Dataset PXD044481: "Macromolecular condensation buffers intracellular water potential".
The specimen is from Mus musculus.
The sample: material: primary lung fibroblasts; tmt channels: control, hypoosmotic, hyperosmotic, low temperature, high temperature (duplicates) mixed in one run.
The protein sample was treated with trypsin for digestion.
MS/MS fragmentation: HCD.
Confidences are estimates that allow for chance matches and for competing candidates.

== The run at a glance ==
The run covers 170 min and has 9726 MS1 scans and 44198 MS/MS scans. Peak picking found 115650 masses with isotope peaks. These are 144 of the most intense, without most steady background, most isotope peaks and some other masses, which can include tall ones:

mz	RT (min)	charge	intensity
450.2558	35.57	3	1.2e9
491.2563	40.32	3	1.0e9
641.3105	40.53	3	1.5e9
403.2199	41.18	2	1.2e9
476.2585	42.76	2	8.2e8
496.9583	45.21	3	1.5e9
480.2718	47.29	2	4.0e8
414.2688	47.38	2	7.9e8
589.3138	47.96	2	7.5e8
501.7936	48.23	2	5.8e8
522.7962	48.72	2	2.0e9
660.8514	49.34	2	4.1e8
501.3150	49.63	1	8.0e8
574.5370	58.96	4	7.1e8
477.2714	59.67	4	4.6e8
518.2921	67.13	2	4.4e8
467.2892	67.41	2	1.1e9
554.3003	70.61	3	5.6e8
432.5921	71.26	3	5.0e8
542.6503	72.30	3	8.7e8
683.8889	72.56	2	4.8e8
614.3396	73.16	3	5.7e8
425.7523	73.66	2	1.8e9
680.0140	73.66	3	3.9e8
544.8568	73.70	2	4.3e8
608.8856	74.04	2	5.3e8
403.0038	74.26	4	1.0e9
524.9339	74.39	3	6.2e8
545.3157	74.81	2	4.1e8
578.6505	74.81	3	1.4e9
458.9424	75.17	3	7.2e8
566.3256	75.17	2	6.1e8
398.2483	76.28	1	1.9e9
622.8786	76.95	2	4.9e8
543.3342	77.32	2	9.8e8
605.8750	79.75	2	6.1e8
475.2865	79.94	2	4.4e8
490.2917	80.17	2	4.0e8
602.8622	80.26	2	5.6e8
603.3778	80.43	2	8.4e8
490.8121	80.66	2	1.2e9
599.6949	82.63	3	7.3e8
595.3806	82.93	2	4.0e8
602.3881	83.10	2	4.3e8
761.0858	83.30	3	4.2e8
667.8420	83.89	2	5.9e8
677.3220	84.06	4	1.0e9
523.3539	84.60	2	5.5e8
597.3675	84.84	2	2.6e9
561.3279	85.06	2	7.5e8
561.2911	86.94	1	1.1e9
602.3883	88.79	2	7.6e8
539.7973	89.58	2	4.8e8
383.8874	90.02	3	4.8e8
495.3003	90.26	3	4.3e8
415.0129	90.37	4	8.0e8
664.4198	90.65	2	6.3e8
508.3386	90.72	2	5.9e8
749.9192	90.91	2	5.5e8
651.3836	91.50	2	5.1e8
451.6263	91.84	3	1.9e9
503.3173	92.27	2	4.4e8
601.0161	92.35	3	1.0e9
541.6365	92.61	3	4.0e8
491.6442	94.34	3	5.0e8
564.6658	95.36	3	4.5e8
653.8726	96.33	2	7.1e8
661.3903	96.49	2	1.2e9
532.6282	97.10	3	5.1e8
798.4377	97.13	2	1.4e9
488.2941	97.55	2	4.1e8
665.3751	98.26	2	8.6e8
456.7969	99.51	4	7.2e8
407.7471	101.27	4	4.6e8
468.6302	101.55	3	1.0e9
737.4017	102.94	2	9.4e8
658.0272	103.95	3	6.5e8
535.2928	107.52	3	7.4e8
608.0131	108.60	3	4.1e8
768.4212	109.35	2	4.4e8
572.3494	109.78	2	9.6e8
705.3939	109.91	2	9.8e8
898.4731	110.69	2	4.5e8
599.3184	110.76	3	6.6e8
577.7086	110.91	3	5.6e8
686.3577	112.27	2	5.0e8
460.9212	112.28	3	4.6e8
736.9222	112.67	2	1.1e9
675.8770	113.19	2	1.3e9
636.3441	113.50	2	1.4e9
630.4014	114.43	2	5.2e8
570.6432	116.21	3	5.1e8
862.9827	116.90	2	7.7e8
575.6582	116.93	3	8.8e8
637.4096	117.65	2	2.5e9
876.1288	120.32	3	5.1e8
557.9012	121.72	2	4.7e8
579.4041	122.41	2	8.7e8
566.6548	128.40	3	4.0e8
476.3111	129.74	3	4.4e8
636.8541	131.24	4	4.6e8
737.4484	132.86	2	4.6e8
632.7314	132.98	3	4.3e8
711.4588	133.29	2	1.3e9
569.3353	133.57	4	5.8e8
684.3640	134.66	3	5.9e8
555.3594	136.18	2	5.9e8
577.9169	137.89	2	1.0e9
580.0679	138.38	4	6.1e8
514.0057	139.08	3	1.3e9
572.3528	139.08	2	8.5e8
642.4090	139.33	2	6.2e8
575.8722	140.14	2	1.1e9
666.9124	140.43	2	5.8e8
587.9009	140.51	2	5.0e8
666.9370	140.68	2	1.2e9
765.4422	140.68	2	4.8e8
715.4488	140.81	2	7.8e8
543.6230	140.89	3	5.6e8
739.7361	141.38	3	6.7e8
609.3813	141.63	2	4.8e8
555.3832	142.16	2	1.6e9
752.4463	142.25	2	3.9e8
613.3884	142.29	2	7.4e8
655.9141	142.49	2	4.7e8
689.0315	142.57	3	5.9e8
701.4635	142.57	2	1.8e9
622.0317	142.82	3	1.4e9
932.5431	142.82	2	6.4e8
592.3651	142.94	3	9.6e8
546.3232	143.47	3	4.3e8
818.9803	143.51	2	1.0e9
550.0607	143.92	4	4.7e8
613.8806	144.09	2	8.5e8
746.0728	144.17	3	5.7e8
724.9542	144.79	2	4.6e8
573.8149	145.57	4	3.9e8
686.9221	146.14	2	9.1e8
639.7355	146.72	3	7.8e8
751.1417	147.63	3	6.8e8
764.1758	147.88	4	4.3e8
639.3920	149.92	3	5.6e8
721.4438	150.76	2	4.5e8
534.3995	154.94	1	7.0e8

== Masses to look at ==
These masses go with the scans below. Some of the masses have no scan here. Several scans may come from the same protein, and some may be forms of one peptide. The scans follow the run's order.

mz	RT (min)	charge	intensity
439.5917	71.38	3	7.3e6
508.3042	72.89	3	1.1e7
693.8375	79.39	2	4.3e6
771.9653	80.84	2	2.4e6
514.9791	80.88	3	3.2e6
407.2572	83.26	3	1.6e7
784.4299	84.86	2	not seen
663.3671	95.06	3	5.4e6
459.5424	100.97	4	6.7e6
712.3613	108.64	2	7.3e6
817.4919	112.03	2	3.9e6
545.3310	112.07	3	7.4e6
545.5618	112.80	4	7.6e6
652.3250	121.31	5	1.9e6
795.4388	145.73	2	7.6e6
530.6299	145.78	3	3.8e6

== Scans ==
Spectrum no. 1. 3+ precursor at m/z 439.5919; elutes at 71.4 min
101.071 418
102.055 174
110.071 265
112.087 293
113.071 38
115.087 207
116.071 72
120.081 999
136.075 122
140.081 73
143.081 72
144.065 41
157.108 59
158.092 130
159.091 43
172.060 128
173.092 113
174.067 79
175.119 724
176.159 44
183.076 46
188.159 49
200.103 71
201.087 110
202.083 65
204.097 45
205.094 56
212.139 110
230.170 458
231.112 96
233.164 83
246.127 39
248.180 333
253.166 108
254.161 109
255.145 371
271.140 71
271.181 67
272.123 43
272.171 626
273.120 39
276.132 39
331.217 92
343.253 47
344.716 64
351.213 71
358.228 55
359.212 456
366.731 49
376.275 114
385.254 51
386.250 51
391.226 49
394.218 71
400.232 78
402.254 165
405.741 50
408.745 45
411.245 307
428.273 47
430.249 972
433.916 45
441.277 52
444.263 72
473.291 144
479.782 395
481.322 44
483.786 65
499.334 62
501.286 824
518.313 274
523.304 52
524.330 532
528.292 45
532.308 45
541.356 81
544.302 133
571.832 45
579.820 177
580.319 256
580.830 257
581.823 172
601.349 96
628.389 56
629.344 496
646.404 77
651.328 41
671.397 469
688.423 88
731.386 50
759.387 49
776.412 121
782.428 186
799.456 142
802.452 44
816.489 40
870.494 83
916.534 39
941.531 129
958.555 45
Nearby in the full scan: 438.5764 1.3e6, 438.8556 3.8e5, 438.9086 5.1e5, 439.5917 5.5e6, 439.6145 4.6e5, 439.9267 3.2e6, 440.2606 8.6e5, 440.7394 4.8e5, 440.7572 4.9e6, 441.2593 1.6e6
Candidates, best first:
- (+229.16)-EAAQFLRPR	0.99
Source protein: Growth arrest-specific protein 6 (Gas6, Q61592)
What each peak is: imm(Q) (101.071) | imm(E) (102.055) | imm(R-NH3) (112.087) | internal AA-CO (115.087) | imm(F) (120.081) | internal AA (143.081) | y(1)-H2O (157.108) | y(1)-NH3 (158.092) | y(1) (175.119) | internal AQ (200.103) | whole tag (230.170) | y(2)-H2O (254.161) | y(2)-NH3 (255.145) | internal AAQ (271.140) | y(4)^2+ (271.181) | y(2) (272.171) | internal QF (276.132) | a(1) (331.217) | y(5)^2+ (344.716) | b(1) (359.212) | y(6)-NH3^2+ (400.232) | a(2) (402.254) | y(6)^2+ (408.745) | y(3)-NH3 (411.245) | y(3) (428.273) | b(2) (430.249) | precursor-NH3^3+ (433.916) | y(7)^2+ (444.263) | a(3) (473.291) | y(8)^2+ (479.782) | b(3) (501.286) | b(7)^2+ (523.304) | y(4)-NH3 (524.330) | y(4) (541.356) | b(8)^2+ (571.832) | a(4) (601.349) | b(4) (629.344) | y(5)-NH3 (671.397) | y(5) (688.423) | b(5)-NH3 (759.387) | b(5) (776.412) | y(6)-NH3 (799.456) | y(6) (816.489) | y(7)-NH3 (870.494) | y(8)-NH3 (941.531) | y(8) (958.555)

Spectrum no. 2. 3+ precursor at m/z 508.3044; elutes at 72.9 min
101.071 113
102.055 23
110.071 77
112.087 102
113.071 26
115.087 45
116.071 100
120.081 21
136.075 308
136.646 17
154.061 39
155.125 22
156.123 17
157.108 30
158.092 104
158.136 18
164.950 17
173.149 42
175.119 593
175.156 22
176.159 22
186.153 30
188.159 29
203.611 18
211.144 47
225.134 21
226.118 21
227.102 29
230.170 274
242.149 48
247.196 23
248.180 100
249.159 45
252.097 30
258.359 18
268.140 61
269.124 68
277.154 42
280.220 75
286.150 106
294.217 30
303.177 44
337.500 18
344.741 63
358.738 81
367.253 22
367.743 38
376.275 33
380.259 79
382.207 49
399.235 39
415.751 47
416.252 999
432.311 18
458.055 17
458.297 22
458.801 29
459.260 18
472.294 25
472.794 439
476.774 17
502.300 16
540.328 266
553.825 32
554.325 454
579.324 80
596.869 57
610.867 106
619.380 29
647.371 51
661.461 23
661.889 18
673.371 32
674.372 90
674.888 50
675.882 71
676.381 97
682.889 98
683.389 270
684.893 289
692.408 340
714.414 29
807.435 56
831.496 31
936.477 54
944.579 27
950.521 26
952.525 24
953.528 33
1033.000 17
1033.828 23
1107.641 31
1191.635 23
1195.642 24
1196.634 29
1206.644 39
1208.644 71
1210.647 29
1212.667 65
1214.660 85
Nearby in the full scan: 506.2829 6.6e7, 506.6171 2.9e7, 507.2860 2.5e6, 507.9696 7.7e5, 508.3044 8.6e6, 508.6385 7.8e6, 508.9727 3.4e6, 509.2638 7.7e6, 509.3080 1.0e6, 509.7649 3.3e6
Candidates, best first:
- (+229.16)-K(+229.16)EDLYLQR	0.99
Source protein: Structural maintenance of chromosomes protein 4 (Smc4, Q8CG47)
What each peak is: imm(Q) (101.071) | imm(E) (102.055) | imm(R-NH3) (112.087) | imm(Y) (136.075) | y(1)-H2O (157.108) | y(1)-NH3 (158.092) | y(1) (175.119) | whole tag (230.170) | internal LQ (242.149) | internal LY-CO (249.159) | internal LY (277.154) | y(2)-NH3 (286.150) | b(1)^2+ (294.217) | y(2) (303.177) | b(2)^2+ (358.738) | y(3)-NH3 (399.235) | b(3)^2+ (416.252) | b(4)^2+ (472.794) | precursor-H2O^3+ (502.300) | b(5)^2+ (554.325) | y(4) (579.324) | b(6)^2+ (610.867) | y(5) (692.408) | y(6) (807.435) | b(3) (831.496) | y(7) (936.477) | b(4) (944.579) | b(5) (1107.641)

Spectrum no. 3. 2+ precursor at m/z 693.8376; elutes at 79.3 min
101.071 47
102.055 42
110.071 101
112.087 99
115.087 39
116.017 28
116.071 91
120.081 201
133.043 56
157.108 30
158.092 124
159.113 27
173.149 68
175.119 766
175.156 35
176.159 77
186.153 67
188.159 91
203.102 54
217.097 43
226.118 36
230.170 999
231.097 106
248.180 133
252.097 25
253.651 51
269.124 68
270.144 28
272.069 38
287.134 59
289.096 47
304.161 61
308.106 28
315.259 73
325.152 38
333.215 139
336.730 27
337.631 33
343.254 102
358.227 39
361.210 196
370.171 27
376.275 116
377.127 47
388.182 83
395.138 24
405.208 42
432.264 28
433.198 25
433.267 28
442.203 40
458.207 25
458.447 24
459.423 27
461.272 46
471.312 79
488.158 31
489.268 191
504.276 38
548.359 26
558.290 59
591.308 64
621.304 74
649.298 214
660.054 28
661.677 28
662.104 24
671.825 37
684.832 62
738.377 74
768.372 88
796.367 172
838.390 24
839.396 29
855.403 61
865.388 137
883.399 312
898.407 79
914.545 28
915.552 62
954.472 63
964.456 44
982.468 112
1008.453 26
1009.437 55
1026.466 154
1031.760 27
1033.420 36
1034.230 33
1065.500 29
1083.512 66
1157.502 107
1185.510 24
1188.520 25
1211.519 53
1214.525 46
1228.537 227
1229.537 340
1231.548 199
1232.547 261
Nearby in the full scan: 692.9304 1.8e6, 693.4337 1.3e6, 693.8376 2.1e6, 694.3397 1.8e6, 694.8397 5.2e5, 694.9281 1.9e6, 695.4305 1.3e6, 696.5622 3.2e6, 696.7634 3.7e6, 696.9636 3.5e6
Candidates, best first:
- (+229.16)-MQC(+57.02)FSVTER	0.99
Source protein: Growth arrest-specific protein 6 (Gas6, Q61592)
What each peak is: imm(Q) (101.071) | imm(E) (102.055) | imm(R-NH3) (112.087) | imm(F) (120.081) | imm(C(cam)) (133.043) | y(1)-H2O (157.108) | y(1)-NH3 (158.092) | y(1) (175.119) | internal TE-CO (203.102) | whole tag (230.170) | internal TE (231.097) | y(2)-NH3 (287.134) | internal QC(+57.02) (289.096) | y(2) (304.161) | internal C(+57.02)F (308.106) | a(1) (333.215) | b(1) (361.210) | internal C(+57.02)FS-H2O (377.127) | y(3)-NH3 (388.182) | internal C(+57.02)FS (395.138) | y(3) (405.208) | a(2) (461.272) | b(2) (489.268) | y(4) (504.276) | y(5) (591.308) | a(3) (621.304) | b(3) (649.298) | precursor-H2O^2+ (684.832) | y(6) (738.377) | a(4) (768.372) | b(4) (796.367) | a(5) (855.403) | b(5)-H2O (865.388) | b(5) (883.399) | y(7) (898.407) | a(6) (954.472) | b(6)-H2O (964.456) | b(6) (982.468) | y(8)-H2O (1008.453) | y(8)-NH3 (1009.437) | y(8) (1026.466) | b(7)-H2O (1065.500) | b(7) (1083.512)

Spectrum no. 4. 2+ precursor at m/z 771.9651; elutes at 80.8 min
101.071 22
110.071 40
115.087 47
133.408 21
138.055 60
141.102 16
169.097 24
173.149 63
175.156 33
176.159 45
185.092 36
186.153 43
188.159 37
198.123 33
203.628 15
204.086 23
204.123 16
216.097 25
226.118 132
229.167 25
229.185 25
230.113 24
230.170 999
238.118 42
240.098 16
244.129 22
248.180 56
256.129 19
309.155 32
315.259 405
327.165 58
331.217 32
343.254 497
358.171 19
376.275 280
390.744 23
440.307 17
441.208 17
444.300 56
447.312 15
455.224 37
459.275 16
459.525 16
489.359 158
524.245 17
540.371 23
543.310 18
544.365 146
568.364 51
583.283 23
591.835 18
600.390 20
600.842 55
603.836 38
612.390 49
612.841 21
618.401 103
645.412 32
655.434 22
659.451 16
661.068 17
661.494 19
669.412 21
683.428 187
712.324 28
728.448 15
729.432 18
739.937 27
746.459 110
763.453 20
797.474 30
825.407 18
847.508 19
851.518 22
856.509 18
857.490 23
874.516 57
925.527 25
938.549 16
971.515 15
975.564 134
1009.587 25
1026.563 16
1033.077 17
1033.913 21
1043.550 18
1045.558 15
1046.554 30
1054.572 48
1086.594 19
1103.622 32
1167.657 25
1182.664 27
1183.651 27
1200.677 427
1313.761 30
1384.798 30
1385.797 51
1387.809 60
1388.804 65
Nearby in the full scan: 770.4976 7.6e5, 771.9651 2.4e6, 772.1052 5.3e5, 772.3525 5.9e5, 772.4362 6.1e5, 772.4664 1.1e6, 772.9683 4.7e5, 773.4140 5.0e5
Candidates, best first:
- (+229.16)-LPQTQQELK(+229.16)	0.99
Source protein: Structural maintenance of chromosomes protein 4 (Smc4, Q8CG47)
What each peak is: imm(Q) (101.071) | internal PQ-CO (198.123) | internal PQ (226.118) | internal QT (230.113) | whole tag (230.170) | internal PQT-H2O (309.155) | a(1) (315.259) | internal PQT (327.165) | b(1) (343.254) | internal QTQ (358.171) | y(1) (376.275) | b(2) (440.307) | internal PQTQ (455.224) | y(2) (489.359) | a(3) (540.371) | y(7)-H2O^2+ (543.310) | b(3) (568.364) | internal PQTQQ (583.283) | y(8)-H2O^2+ (591.835) | y(3)-H2O (600.390) | y(8)^2+ (600.842) | y(3) (618.401) | b(4) (669.412) | internal PQTQQE (712.324) | y(4)-H2O (728.448) | y(4)-NH3 (729.432) | y(4) (746.459) | precursor-NH3^2+ (763.453) | b(5) (797.474) | y(5)-H2O (856.509) | y(5)-NH3 (857.490) | y(5) (874.516) | b(6) (925.527) | y(6) (975.564) | b(7) (1054.572) | y(7)-NH3 (1086.594) | y(7) (1103.622) | b(8) (1167.657) | y(8)-H2O (1182.664) | y(8)-NH3 (1183.651) | y(8) (1200.677)

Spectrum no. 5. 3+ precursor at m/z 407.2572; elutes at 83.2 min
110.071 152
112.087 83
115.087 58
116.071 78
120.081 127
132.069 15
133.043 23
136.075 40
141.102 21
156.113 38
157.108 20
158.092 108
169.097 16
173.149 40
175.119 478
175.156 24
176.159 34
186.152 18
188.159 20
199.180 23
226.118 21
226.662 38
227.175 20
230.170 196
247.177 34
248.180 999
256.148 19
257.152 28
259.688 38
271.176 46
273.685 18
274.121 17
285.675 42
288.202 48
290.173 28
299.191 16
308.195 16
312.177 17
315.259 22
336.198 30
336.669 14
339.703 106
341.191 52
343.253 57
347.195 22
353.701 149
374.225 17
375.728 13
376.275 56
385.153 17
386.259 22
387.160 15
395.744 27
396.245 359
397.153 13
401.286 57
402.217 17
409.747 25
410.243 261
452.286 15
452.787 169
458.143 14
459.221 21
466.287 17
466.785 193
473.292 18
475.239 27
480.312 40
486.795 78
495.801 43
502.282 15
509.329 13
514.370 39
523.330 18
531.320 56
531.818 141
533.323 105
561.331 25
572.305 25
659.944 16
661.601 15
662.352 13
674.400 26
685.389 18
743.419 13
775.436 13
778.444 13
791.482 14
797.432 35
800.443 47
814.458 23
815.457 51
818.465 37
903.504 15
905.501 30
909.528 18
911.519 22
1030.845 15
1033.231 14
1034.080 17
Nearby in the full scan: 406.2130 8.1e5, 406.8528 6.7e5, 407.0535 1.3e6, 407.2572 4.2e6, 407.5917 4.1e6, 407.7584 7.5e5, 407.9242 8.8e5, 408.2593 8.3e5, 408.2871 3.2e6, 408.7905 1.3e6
Candidates, best first:
- (+229.16)-LVYVDLLR	0.99
Source protein: BCL-6 corepressor (Bcor, Q8CGN4)
What each peak is: imm(R-NH3) (112.087) | imm(Y) (136.075) | y(1)-H2O (157.108) | y(1)-NH3 (158.092) | y(1) (175.119) | whole tag (230.170) | y(2)-NH3 (271.176) | y(2) (288.202) | y(5)-H2O^2+ (299.191) | y(5)^2+ (308.195) | a(1) (315.259) | b(1) (343.253) | y(3) (401.286) | y(6) (778.444)

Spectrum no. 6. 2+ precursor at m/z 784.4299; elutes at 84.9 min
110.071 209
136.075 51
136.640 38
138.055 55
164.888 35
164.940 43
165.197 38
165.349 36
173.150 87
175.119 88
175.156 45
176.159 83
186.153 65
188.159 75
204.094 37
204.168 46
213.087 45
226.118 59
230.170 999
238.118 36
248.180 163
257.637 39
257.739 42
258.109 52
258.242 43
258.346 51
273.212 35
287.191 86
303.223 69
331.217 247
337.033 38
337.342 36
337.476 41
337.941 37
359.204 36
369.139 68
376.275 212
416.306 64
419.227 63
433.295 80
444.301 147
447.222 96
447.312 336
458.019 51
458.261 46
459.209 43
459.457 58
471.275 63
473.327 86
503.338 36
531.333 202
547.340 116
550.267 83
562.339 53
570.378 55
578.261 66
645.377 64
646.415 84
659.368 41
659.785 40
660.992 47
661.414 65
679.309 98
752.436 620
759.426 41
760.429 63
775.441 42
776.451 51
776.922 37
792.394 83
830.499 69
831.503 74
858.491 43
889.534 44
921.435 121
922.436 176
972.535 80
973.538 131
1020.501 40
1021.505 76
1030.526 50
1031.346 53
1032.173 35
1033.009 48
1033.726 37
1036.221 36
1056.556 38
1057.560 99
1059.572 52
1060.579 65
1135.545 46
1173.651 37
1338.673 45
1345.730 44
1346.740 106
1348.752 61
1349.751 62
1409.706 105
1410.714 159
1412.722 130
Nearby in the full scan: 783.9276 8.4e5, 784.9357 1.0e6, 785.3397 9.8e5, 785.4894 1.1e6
Candidates, best first:
- (+229.16)-GC(+57.02)MTLEVNGK(+229.16) picked at isotope +1	0.90
Source protein: Growth arrest-specific protein 6 (Gas6, Q61592)
What each peak is: whole tag (230.170) | b(1) (287.191) | y(1) (376.275) | a(2) (419.227) | y(2) (433.295) | b(2) (447.222) | y(3) (547.340) | a(3) (550.267) | b(3) (578.261) | b(4) (679.309) | b(5) (792.394) | b(6) (921.435) | b(6) iso1 (922.436) | b(7) (1020.501) | b(7) iso1 (1021.505)

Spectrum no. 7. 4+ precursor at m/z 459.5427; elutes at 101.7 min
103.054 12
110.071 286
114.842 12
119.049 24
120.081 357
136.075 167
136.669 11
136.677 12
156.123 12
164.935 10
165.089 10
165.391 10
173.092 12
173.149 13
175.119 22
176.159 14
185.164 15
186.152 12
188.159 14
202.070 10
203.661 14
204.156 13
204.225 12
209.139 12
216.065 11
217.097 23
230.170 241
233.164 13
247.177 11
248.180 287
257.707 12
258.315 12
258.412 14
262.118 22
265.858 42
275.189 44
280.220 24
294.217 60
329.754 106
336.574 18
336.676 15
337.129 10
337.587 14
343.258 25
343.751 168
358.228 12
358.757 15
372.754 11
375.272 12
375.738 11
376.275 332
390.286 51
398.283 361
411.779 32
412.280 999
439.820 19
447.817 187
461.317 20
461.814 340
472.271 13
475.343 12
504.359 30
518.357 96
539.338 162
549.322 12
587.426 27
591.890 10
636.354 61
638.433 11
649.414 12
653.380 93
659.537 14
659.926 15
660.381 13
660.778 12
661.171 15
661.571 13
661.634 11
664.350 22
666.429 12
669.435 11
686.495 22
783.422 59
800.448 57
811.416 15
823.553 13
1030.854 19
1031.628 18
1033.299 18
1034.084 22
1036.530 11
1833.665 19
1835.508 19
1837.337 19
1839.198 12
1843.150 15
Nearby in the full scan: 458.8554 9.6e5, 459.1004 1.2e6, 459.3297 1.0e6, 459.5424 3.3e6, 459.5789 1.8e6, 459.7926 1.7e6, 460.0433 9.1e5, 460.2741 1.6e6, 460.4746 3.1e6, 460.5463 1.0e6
Candidates, best first:
- (+229.16)-K(+229.16)VHVIFNYK(+229.16)	0.99
Source protein: Calreticulin (Calr, P14211)
What each peak is: imm(H) (110.071) | imm(F) (120.081) | imm(Y) (136.075) | whole tag (230.170) | internal FN (262.118) | b(3)^3+ (275.189) | b(1)^2+ (294.217) | b(2)^2+ (343.751) | y(1) (376.275) | b(3)^2+ (412.280) | b(4)^2+ (461.814) | b(5)^2+ (518.357) | y(2) (539.338) | b(1) (587.426) | b(6)^2+ (591.890) | y(3)-NH3 (636.354) | y(3) (653.380) | b(2) (686.495) | y(4)-NH3 (783.422) | y(4) (800.448) | b(3) (823.553)

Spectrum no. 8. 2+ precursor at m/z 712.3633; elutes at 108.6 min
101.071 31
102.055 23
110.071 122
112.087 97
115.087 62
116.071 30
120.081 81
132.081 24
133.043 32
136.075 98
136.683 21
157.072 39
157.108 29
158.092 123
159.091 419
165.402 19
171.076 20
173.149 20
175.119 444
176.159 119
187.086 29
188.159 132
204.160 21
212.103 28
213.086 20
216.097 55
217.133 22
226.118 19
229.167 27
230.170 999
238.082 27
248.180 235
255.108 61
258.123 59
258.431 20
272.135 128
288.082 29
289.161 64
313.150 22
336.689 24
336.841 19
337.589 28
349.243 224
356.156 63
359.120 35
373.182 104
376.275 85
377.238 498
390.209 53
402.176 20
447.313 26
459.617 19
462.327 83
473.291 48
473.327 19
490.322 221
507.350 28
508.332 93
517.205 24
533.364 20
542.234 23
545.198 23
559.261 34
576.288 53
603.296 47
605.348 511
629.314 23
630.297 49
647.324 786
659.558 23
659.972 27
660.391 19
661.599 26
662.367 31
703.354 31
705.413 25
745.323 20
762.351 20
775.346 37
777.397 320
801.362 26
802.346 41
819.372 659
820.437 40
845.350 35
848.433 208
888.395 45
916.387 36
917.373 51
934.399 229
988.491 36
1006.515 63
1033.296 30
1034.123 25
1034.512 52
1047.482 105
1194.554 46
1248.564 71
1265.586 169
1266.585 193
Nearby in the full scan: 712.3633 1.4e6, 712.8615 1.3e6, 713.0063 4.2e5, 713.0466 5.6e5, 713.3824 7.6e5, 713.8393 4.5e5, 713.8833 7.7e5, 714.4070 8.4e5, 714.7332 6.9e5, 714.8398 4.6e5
Candidates, best first:
- (+229.16)-FLDGDAWTNR	0.99
Source protein: Calreticulin (Calr, P14211)
What each peak is: imm(R-NH3) (112.087) | imm(F) (120.081) | y(1)-H2O (157.108) | y(1)-NH3 (158.092) | imm(W) (159.091) | y(1) (175.119) | internal TN (216.097) | whole tag (230.170) | internal AW (258.123) | y(2)-NH3 (272.135) | internal DGD (288.082) | y(2) (289.161) | a(1) (349.243) | internal DGDA (359.120) | y(3)-NH3 (373.182) | b(1) (377.238) | y(3) (390.209) | internal WTN (402.176) | a(2) (462.327) | b(2) (490.322) | y(4)-NH3 (559.261) | y(4) (576.288) | b(3) (605.348) | y(5)-H2O (629.314) | y(5)-NH3 (630.297) | y(5) (647.324) | b(4) (662.367) | precursor-H2O^2+ (703.354) | y(6)-NH3 (745.323) | y(6) (762.351) | b(5) (777.397) | y(7)-H2O (801.362) | y(7)-NH3 (802.346) | y(7) (819.372) | a(6) (820.437) | b(6) (848.433) | y(8)-H2O (916.387) | y(8)-NH3 (917.373) | y(8) (934.399) | a(7) (1006.515) | b(7) (1034.512) | y(9) (1047.482)

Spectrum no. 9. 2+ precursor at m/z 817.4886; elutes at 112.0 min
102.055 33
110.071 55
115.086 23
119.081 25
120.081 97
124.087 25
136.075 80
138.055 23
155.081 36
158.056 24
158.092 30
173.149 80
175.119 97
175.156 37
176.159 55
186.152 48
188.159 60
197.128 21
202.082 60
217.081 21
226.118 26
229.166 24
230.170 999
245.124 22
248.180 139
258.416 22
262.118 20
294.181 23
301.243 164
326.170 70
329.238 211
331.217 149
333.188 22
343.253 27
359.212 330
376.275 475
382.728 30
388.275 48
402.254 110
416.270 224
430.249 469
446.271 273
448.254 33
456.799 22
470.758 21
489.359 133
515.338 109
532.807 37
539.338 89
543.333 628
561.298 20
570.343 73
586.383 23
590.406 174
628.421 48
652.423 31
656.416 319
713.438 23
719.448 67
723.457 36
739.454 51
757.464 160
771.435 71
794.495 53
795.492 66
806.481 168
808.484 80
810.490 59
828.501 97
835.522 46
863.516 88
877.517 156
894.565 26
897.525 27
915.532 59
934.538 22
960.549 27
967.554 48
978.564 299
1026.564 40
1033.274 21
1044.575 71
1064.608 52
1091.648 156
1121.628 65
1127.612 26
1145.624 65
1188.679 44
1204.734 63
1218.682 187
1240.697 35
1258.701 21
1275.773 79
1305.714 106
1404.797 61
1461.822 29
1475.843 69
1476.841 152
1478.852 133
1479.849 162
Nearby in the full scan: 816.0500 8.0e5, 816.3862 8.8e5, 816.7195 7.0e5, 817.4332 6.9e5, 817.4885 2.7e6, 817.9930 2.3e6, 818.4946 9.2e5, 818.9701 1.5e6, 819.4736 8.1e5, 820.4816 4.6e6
Candidates, best first:
- (+229.16)-EALITASETLK(+229.16)	0.99
Source protein: Structural maintenance of chromosomes protein 4 (Smc4, Q8CG47)
What each peak is: imm(E) (102.055) | internal SE (217.081) | whole tag (230.170) | a(1) (331.217) | b(1) (359.212) | y(1) (376.275) | a(2) (402.254) | b(2) (430.249) | y(2) (489.359) | a(3) (515.338) | b(3) (543.333) | y(3) (590.406) | a(4) (628.421) | b(4) (656.416) | y(4) (719.448) | b(5)-H2O (739.454) | b(5) (757.464) | y(5) (806.481) | precursor-H2O^2+ (808.484) | b(6)-H2O (810.490) | b(6) (828.501) | y(6) (877.517) | b(7)-H2O (897.525) | b(7) (915.532) | y(7)-H2O (960.549) | y(7) (978.564) | b(8)-H2O (1026.564) | b(8) (1044.575) | y(8) (1091.648) | b(9)-H2O (1127.612) | b(9) (1145.624) | y(9) (1204.734) | b(10)-H2O (1240.697) | b(10) (1258.701) | y(10) (1275.773)

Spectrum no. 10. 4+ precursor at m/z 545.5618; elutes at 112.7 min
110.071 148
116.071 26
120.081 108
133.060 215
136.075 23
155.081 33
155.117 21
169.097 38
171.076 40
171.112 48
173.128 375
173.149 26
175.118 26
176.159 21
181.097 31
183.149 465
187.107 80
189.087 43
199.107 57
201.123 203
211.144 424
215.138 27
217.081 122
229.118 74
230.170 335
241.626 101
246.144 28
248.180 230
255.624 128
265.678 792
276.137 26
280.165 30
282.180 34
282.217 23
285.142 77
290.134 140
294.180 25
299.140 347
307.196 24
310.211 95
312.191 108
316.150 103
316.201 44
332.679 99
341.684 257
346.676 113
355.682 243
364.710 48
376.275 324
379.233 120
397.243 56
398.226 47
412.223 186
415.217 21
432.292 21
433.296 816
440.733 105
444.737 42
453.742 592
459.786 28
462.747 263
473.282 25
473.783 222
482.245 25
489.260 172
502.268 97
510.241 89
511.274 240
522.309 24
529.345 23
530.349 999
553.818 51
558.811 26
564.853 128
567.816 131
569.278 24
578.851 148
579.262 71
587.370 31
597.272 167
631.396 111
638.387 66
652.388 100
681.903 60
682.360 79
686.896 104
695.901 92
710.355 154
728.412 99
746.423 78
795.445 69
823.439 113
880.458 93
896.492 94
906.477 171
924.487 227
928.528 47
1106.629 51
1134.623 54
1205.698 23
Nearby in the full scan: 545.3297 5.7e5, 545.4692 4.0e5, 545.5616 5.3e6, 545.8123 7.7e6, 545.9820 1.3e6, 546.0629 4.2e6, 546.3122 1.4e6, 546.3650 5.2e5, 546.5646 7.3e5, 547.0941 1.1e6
Candidates, best first:
- RESHSILTPLVSLDTPGK(+229.16)	0.99
Source protein: Glyoxalase domain-containing protein 4 (Glod4, Q9CPV4)
What each peak is: imm(H) (110.071) | internal PG (155.081) | internal VS-H2O (169.097) | internal TP-CO (171.112) | internal SI-CO (173.128) | internal TP-H2O (181.097) | internal PL-CO (183.149) | internal VS (187.107) | internal ES-CO (189.087) | internal TP (199.107) | internal SI (201.123) | internal PL (211.144) | internal LT (215.138) | internal ES (217.081) | internal LD (229.118) | whole tag (230.170) | b(4)^2+ (255.624) | y(3)^2+ (265.678) | b(5)-H2O^2+ (290.134) | internal LTP-H2O (294.180) | b(5)^2+ (299.140) | y(4)-H2O^2+ (307.196) | internal PLV (310.211) | internal LTP (312.191) | internal SLD (316.150) | y(4)^2+ (316.201) | b(6)-H2O^2+ (346.676) | b(6)^2+ (355.682) | y(5)-H2O^2+ (364.710) | y(1) (376.275) | internal PLVS (397.243) | b(7)^2+ (412.223) | internal VSLD (415.217) | y(2) (433.296) | b(8)-H2O^2+ (453.742) | b(8)^2+ (462.747) | a(4) (482.245) | b(9)-H2O^2+ (502.268) | b(4) (510.241) | b(9)^2+ (511.274) | y(3) (530.349) | b(10)-H2O^2+ (558.811) | b(10)^2+ (567.816) | a(5) (569.278) | b(5)-H2O (579.262) | b(5) (597.272) | y(4) (631.396) | a(6) (682.360) | b(6) (710.355) | y(5)-H2O (728.412) | y(5) (746.423) | a(7) (795.445) | b(7) (823.439) | a(8) (896.492) | b(8)-H2O (906.477) | b(8) (924.487) | y(7)-H2O (928.528) | a(10) (1106.629) | b(10) (1134.623)

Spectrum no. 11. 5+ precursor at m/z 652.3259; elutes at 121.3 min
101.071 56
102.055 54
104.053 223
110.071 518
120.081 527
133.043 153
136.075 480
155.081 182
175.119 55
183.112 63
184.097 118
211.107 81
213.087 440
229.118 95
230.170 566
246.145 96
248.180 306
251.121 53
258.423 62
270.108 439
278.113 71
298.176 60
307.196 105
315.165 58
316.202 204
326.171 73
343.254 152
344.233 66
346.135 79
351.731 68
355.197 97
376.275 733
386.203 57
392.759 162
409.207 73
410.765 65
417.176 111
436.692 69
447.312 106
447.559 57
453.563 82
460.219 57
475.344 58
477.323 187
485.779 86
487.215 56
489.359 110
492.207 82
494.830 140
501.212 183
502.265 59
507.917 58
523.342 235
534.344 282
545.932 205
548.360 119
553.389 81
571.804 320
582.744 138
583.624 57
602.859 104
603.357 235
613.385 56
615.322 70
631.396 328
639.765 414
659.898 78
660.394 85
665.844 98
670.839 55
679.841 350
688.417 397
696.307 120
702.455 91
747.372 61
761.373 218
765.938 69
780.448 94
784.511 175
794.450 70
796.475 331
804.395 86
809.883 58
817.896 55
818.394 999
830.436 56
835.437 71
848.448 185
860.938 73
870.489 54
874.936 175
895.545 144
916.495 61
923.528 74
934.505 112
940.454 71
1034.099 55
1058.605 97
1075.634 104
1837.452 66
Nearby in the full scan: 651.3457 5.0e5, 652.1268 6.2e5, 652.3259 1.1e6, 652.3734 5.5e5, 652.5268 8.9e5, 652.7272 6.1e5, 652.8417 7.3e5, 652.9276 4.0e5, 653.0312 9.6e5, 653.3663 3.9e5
Candidates, best first:
- (+229.16)-DMHGDSEYNIMFGPDIC(+57.02)GPGTK(+229.16)K(+229.16) picked at isotope +1	0.98
Source protein: Calreticulin (Calr, P14211)
What each peak is: imm(E) (102.055) | imm(M) (104.053) | imm(H) (110.071) | imm(F) (120.081) | imm(C(cam)) (133.043) | imm(Y) (136.075) | whole tag (230.170) | internal GPD (270.108) | internal PDI (326.171) | y(1) (376.275) | internal FGPD (417.176) | b(6)^2+ (436.692) | b(7)-H2O^2+ (492.207) | y(5)^2+ (494.830) | b(7)^2+ (501.212) | y(6)^2+ (523.342) | b(8)^2+ (582.744) | y(7)^2+ (603.357) | internal PGTK(+229.16) (613.385) | b(9)^2+ (639.765) | y(8)^2+ (659.898) | y(8)^2+ iso1 (660.394) | b(10)^2+ (696.307) | y(10)^2+ (765.938) | y(11)^2+ (794.450)

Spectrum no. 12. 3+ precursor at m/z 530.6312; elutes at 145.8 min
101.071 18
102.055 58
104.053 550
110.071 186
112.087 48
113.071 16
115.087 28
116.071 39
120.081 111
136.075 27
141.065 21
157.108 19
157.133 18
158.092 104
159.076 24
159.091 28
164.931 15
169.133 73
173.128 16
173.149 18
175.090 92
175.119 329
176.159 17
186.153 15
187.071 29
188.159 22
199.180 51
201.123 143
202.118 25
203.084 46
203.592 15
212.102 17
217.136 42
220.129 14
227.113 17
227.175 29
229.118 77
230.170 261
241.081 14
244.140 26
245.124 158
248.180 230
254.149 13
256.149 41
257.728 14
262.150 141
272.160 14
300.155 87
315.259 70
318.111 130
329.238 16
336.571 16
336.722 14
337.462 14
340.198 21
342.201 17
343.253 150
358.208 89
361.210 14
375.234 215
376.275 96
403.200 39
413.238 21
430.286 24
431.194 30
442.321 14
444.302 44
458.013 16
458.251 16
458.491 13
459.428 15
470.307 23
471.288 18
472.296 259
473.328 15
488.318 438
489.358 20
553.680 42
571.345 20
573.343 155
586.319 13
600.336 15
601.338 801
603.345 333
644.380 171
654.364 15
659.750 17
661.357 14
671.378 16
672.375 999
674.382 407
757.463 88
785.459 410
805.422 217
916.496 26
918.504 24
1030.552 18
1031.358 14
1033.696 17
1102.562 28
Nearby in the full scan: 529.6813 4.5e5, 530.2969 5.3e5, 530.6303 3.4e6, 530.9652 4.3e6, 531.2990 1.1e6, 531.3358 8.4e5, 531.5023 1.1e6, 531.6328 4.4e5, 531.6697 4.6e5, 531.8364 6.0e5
Candidates, best first:
- (+229.16)-LEEALMADILSR	0.99
Source protein: Methyl-CpG-binding domain protein 2 (Mbd2, Q9Z2E1)
What each peak is: imm(E) (102.055) | imm(M) (104.053) | imm(R-NH3) (112.087) | y(1)-H2O (157.108) | y(1)-NH3 (158.092) | internal AD-CO (159.076) | internal LS-CO (173.128) | internal MA-CO (175.090) | y(1) (175.119) | internal AD (187.071) | internal IL-CO (199.180) | internal LS (201.123) | internal MA (203.084) | internal IL (227.175) | internal DI (229.118) | whole tag (230.170) | y(2)-H2O (244.140) | y(2)-NH3 (245.124) | y(2) (262.150) | internal ADI (300.155) | a(1) (315.259) | internal MAD (318.111) | internal DIL (342.201) | b(1) (343.253) | y(3)-NH3 (358.208) | y(3) (375.234) | internal ADIL (413.238) | internal LMAD (431.194) | a(2) (444.302) | y(4)-H2O (470.307) | y(4)-NH3 (471.288) | b(2) (472.296) | y(4) (488.318) | a(3) (573.343) | y(5)-NH3 (586.319) | b(3) (601.338) | y(5) (603.345) | a(4) (644.380) | b(4)-H2O (654.364) | b(4) (672.375) | y(6) (674.382) | a(5) (757.463) | b(5) (785.459) | y(7) (805.422) | b(6) (916.496) | y(8) (918.504) | b(8) (1102.562)

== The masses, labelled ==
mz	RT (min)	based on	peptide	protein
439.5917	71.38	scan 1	(+229.16)-EAAQFLRPR	Gas6
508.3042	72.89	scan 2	(+229.16)-K(+229.16)EDLYLQR	Smc4
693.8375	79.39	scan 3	(+229.16)-MQC(+57.02)FSVTER	Gas6
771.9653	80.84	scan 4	(+229.16)-LPQTQQELK(+229.16)	Smc4
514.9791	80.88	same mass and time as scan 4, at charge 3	(+229.16)-LPQTQQELK(+229.16)	Smc4
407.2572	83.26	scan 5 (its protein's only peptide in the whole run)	(+229.16)-LVYVDLLR	Bcor (rests on one peptide)
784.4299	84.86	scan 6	(+229.16)-GC(+57.02)MTLEVNGK(+229.16) picked at isotope +1	Gas6
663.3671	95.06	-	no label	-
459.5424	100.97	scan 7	(+229.16)-K(+229.16)VHVIFNYK(+229.16)	Calr
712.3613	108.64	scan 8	(+229.16)-FLDGDAWTNR	Calr
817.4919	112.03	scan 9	(+229.16)-EALITASETLK(+229.16)	Smc4
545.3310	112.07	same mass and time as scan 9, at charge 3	(+229.16)-EALITASETLK(+229.16)	Smc4
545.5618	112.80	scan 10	RESHSILTPLVSLDTPGK(+229.16)	Glod4
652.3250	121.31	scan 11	(+229.16)-DMHGDSEYNIMFGPDIC(+57.02)GPGTK(+229.16)K(+229.16) picked at isotope +1	Calr
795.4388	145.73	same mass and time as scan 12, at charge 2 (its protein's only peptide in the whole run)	(+229.16)-LEEALMADILSR	Mbd2 (rests on one peptide)
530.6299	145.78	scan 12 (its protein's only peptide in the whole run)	(+229.16)-LEEALMADILSR	Mbd2 (rests on one peptide)

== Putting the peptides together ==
- Scans 1, 3 and 6: 3 peptides of Growth arrest-specific protein 6 (Gas6, Q61592). These scans cover residues 34-42, 465-473 and 638-647 of its 674 residues.
- Scans 2, 4 and 9: 3 peptides of Structural maintenance of chromosomes protein 4 (Smc4, Q8CG47). These scans cover residues 523-533, 546-554 and 1097-1104 of its 1286 residues.
- Scans 7, 8 and 11: 3 peptides of Calreticulin (Calr, P14211). These scans cover residues 27-36 and 121-151 of its 416 residues.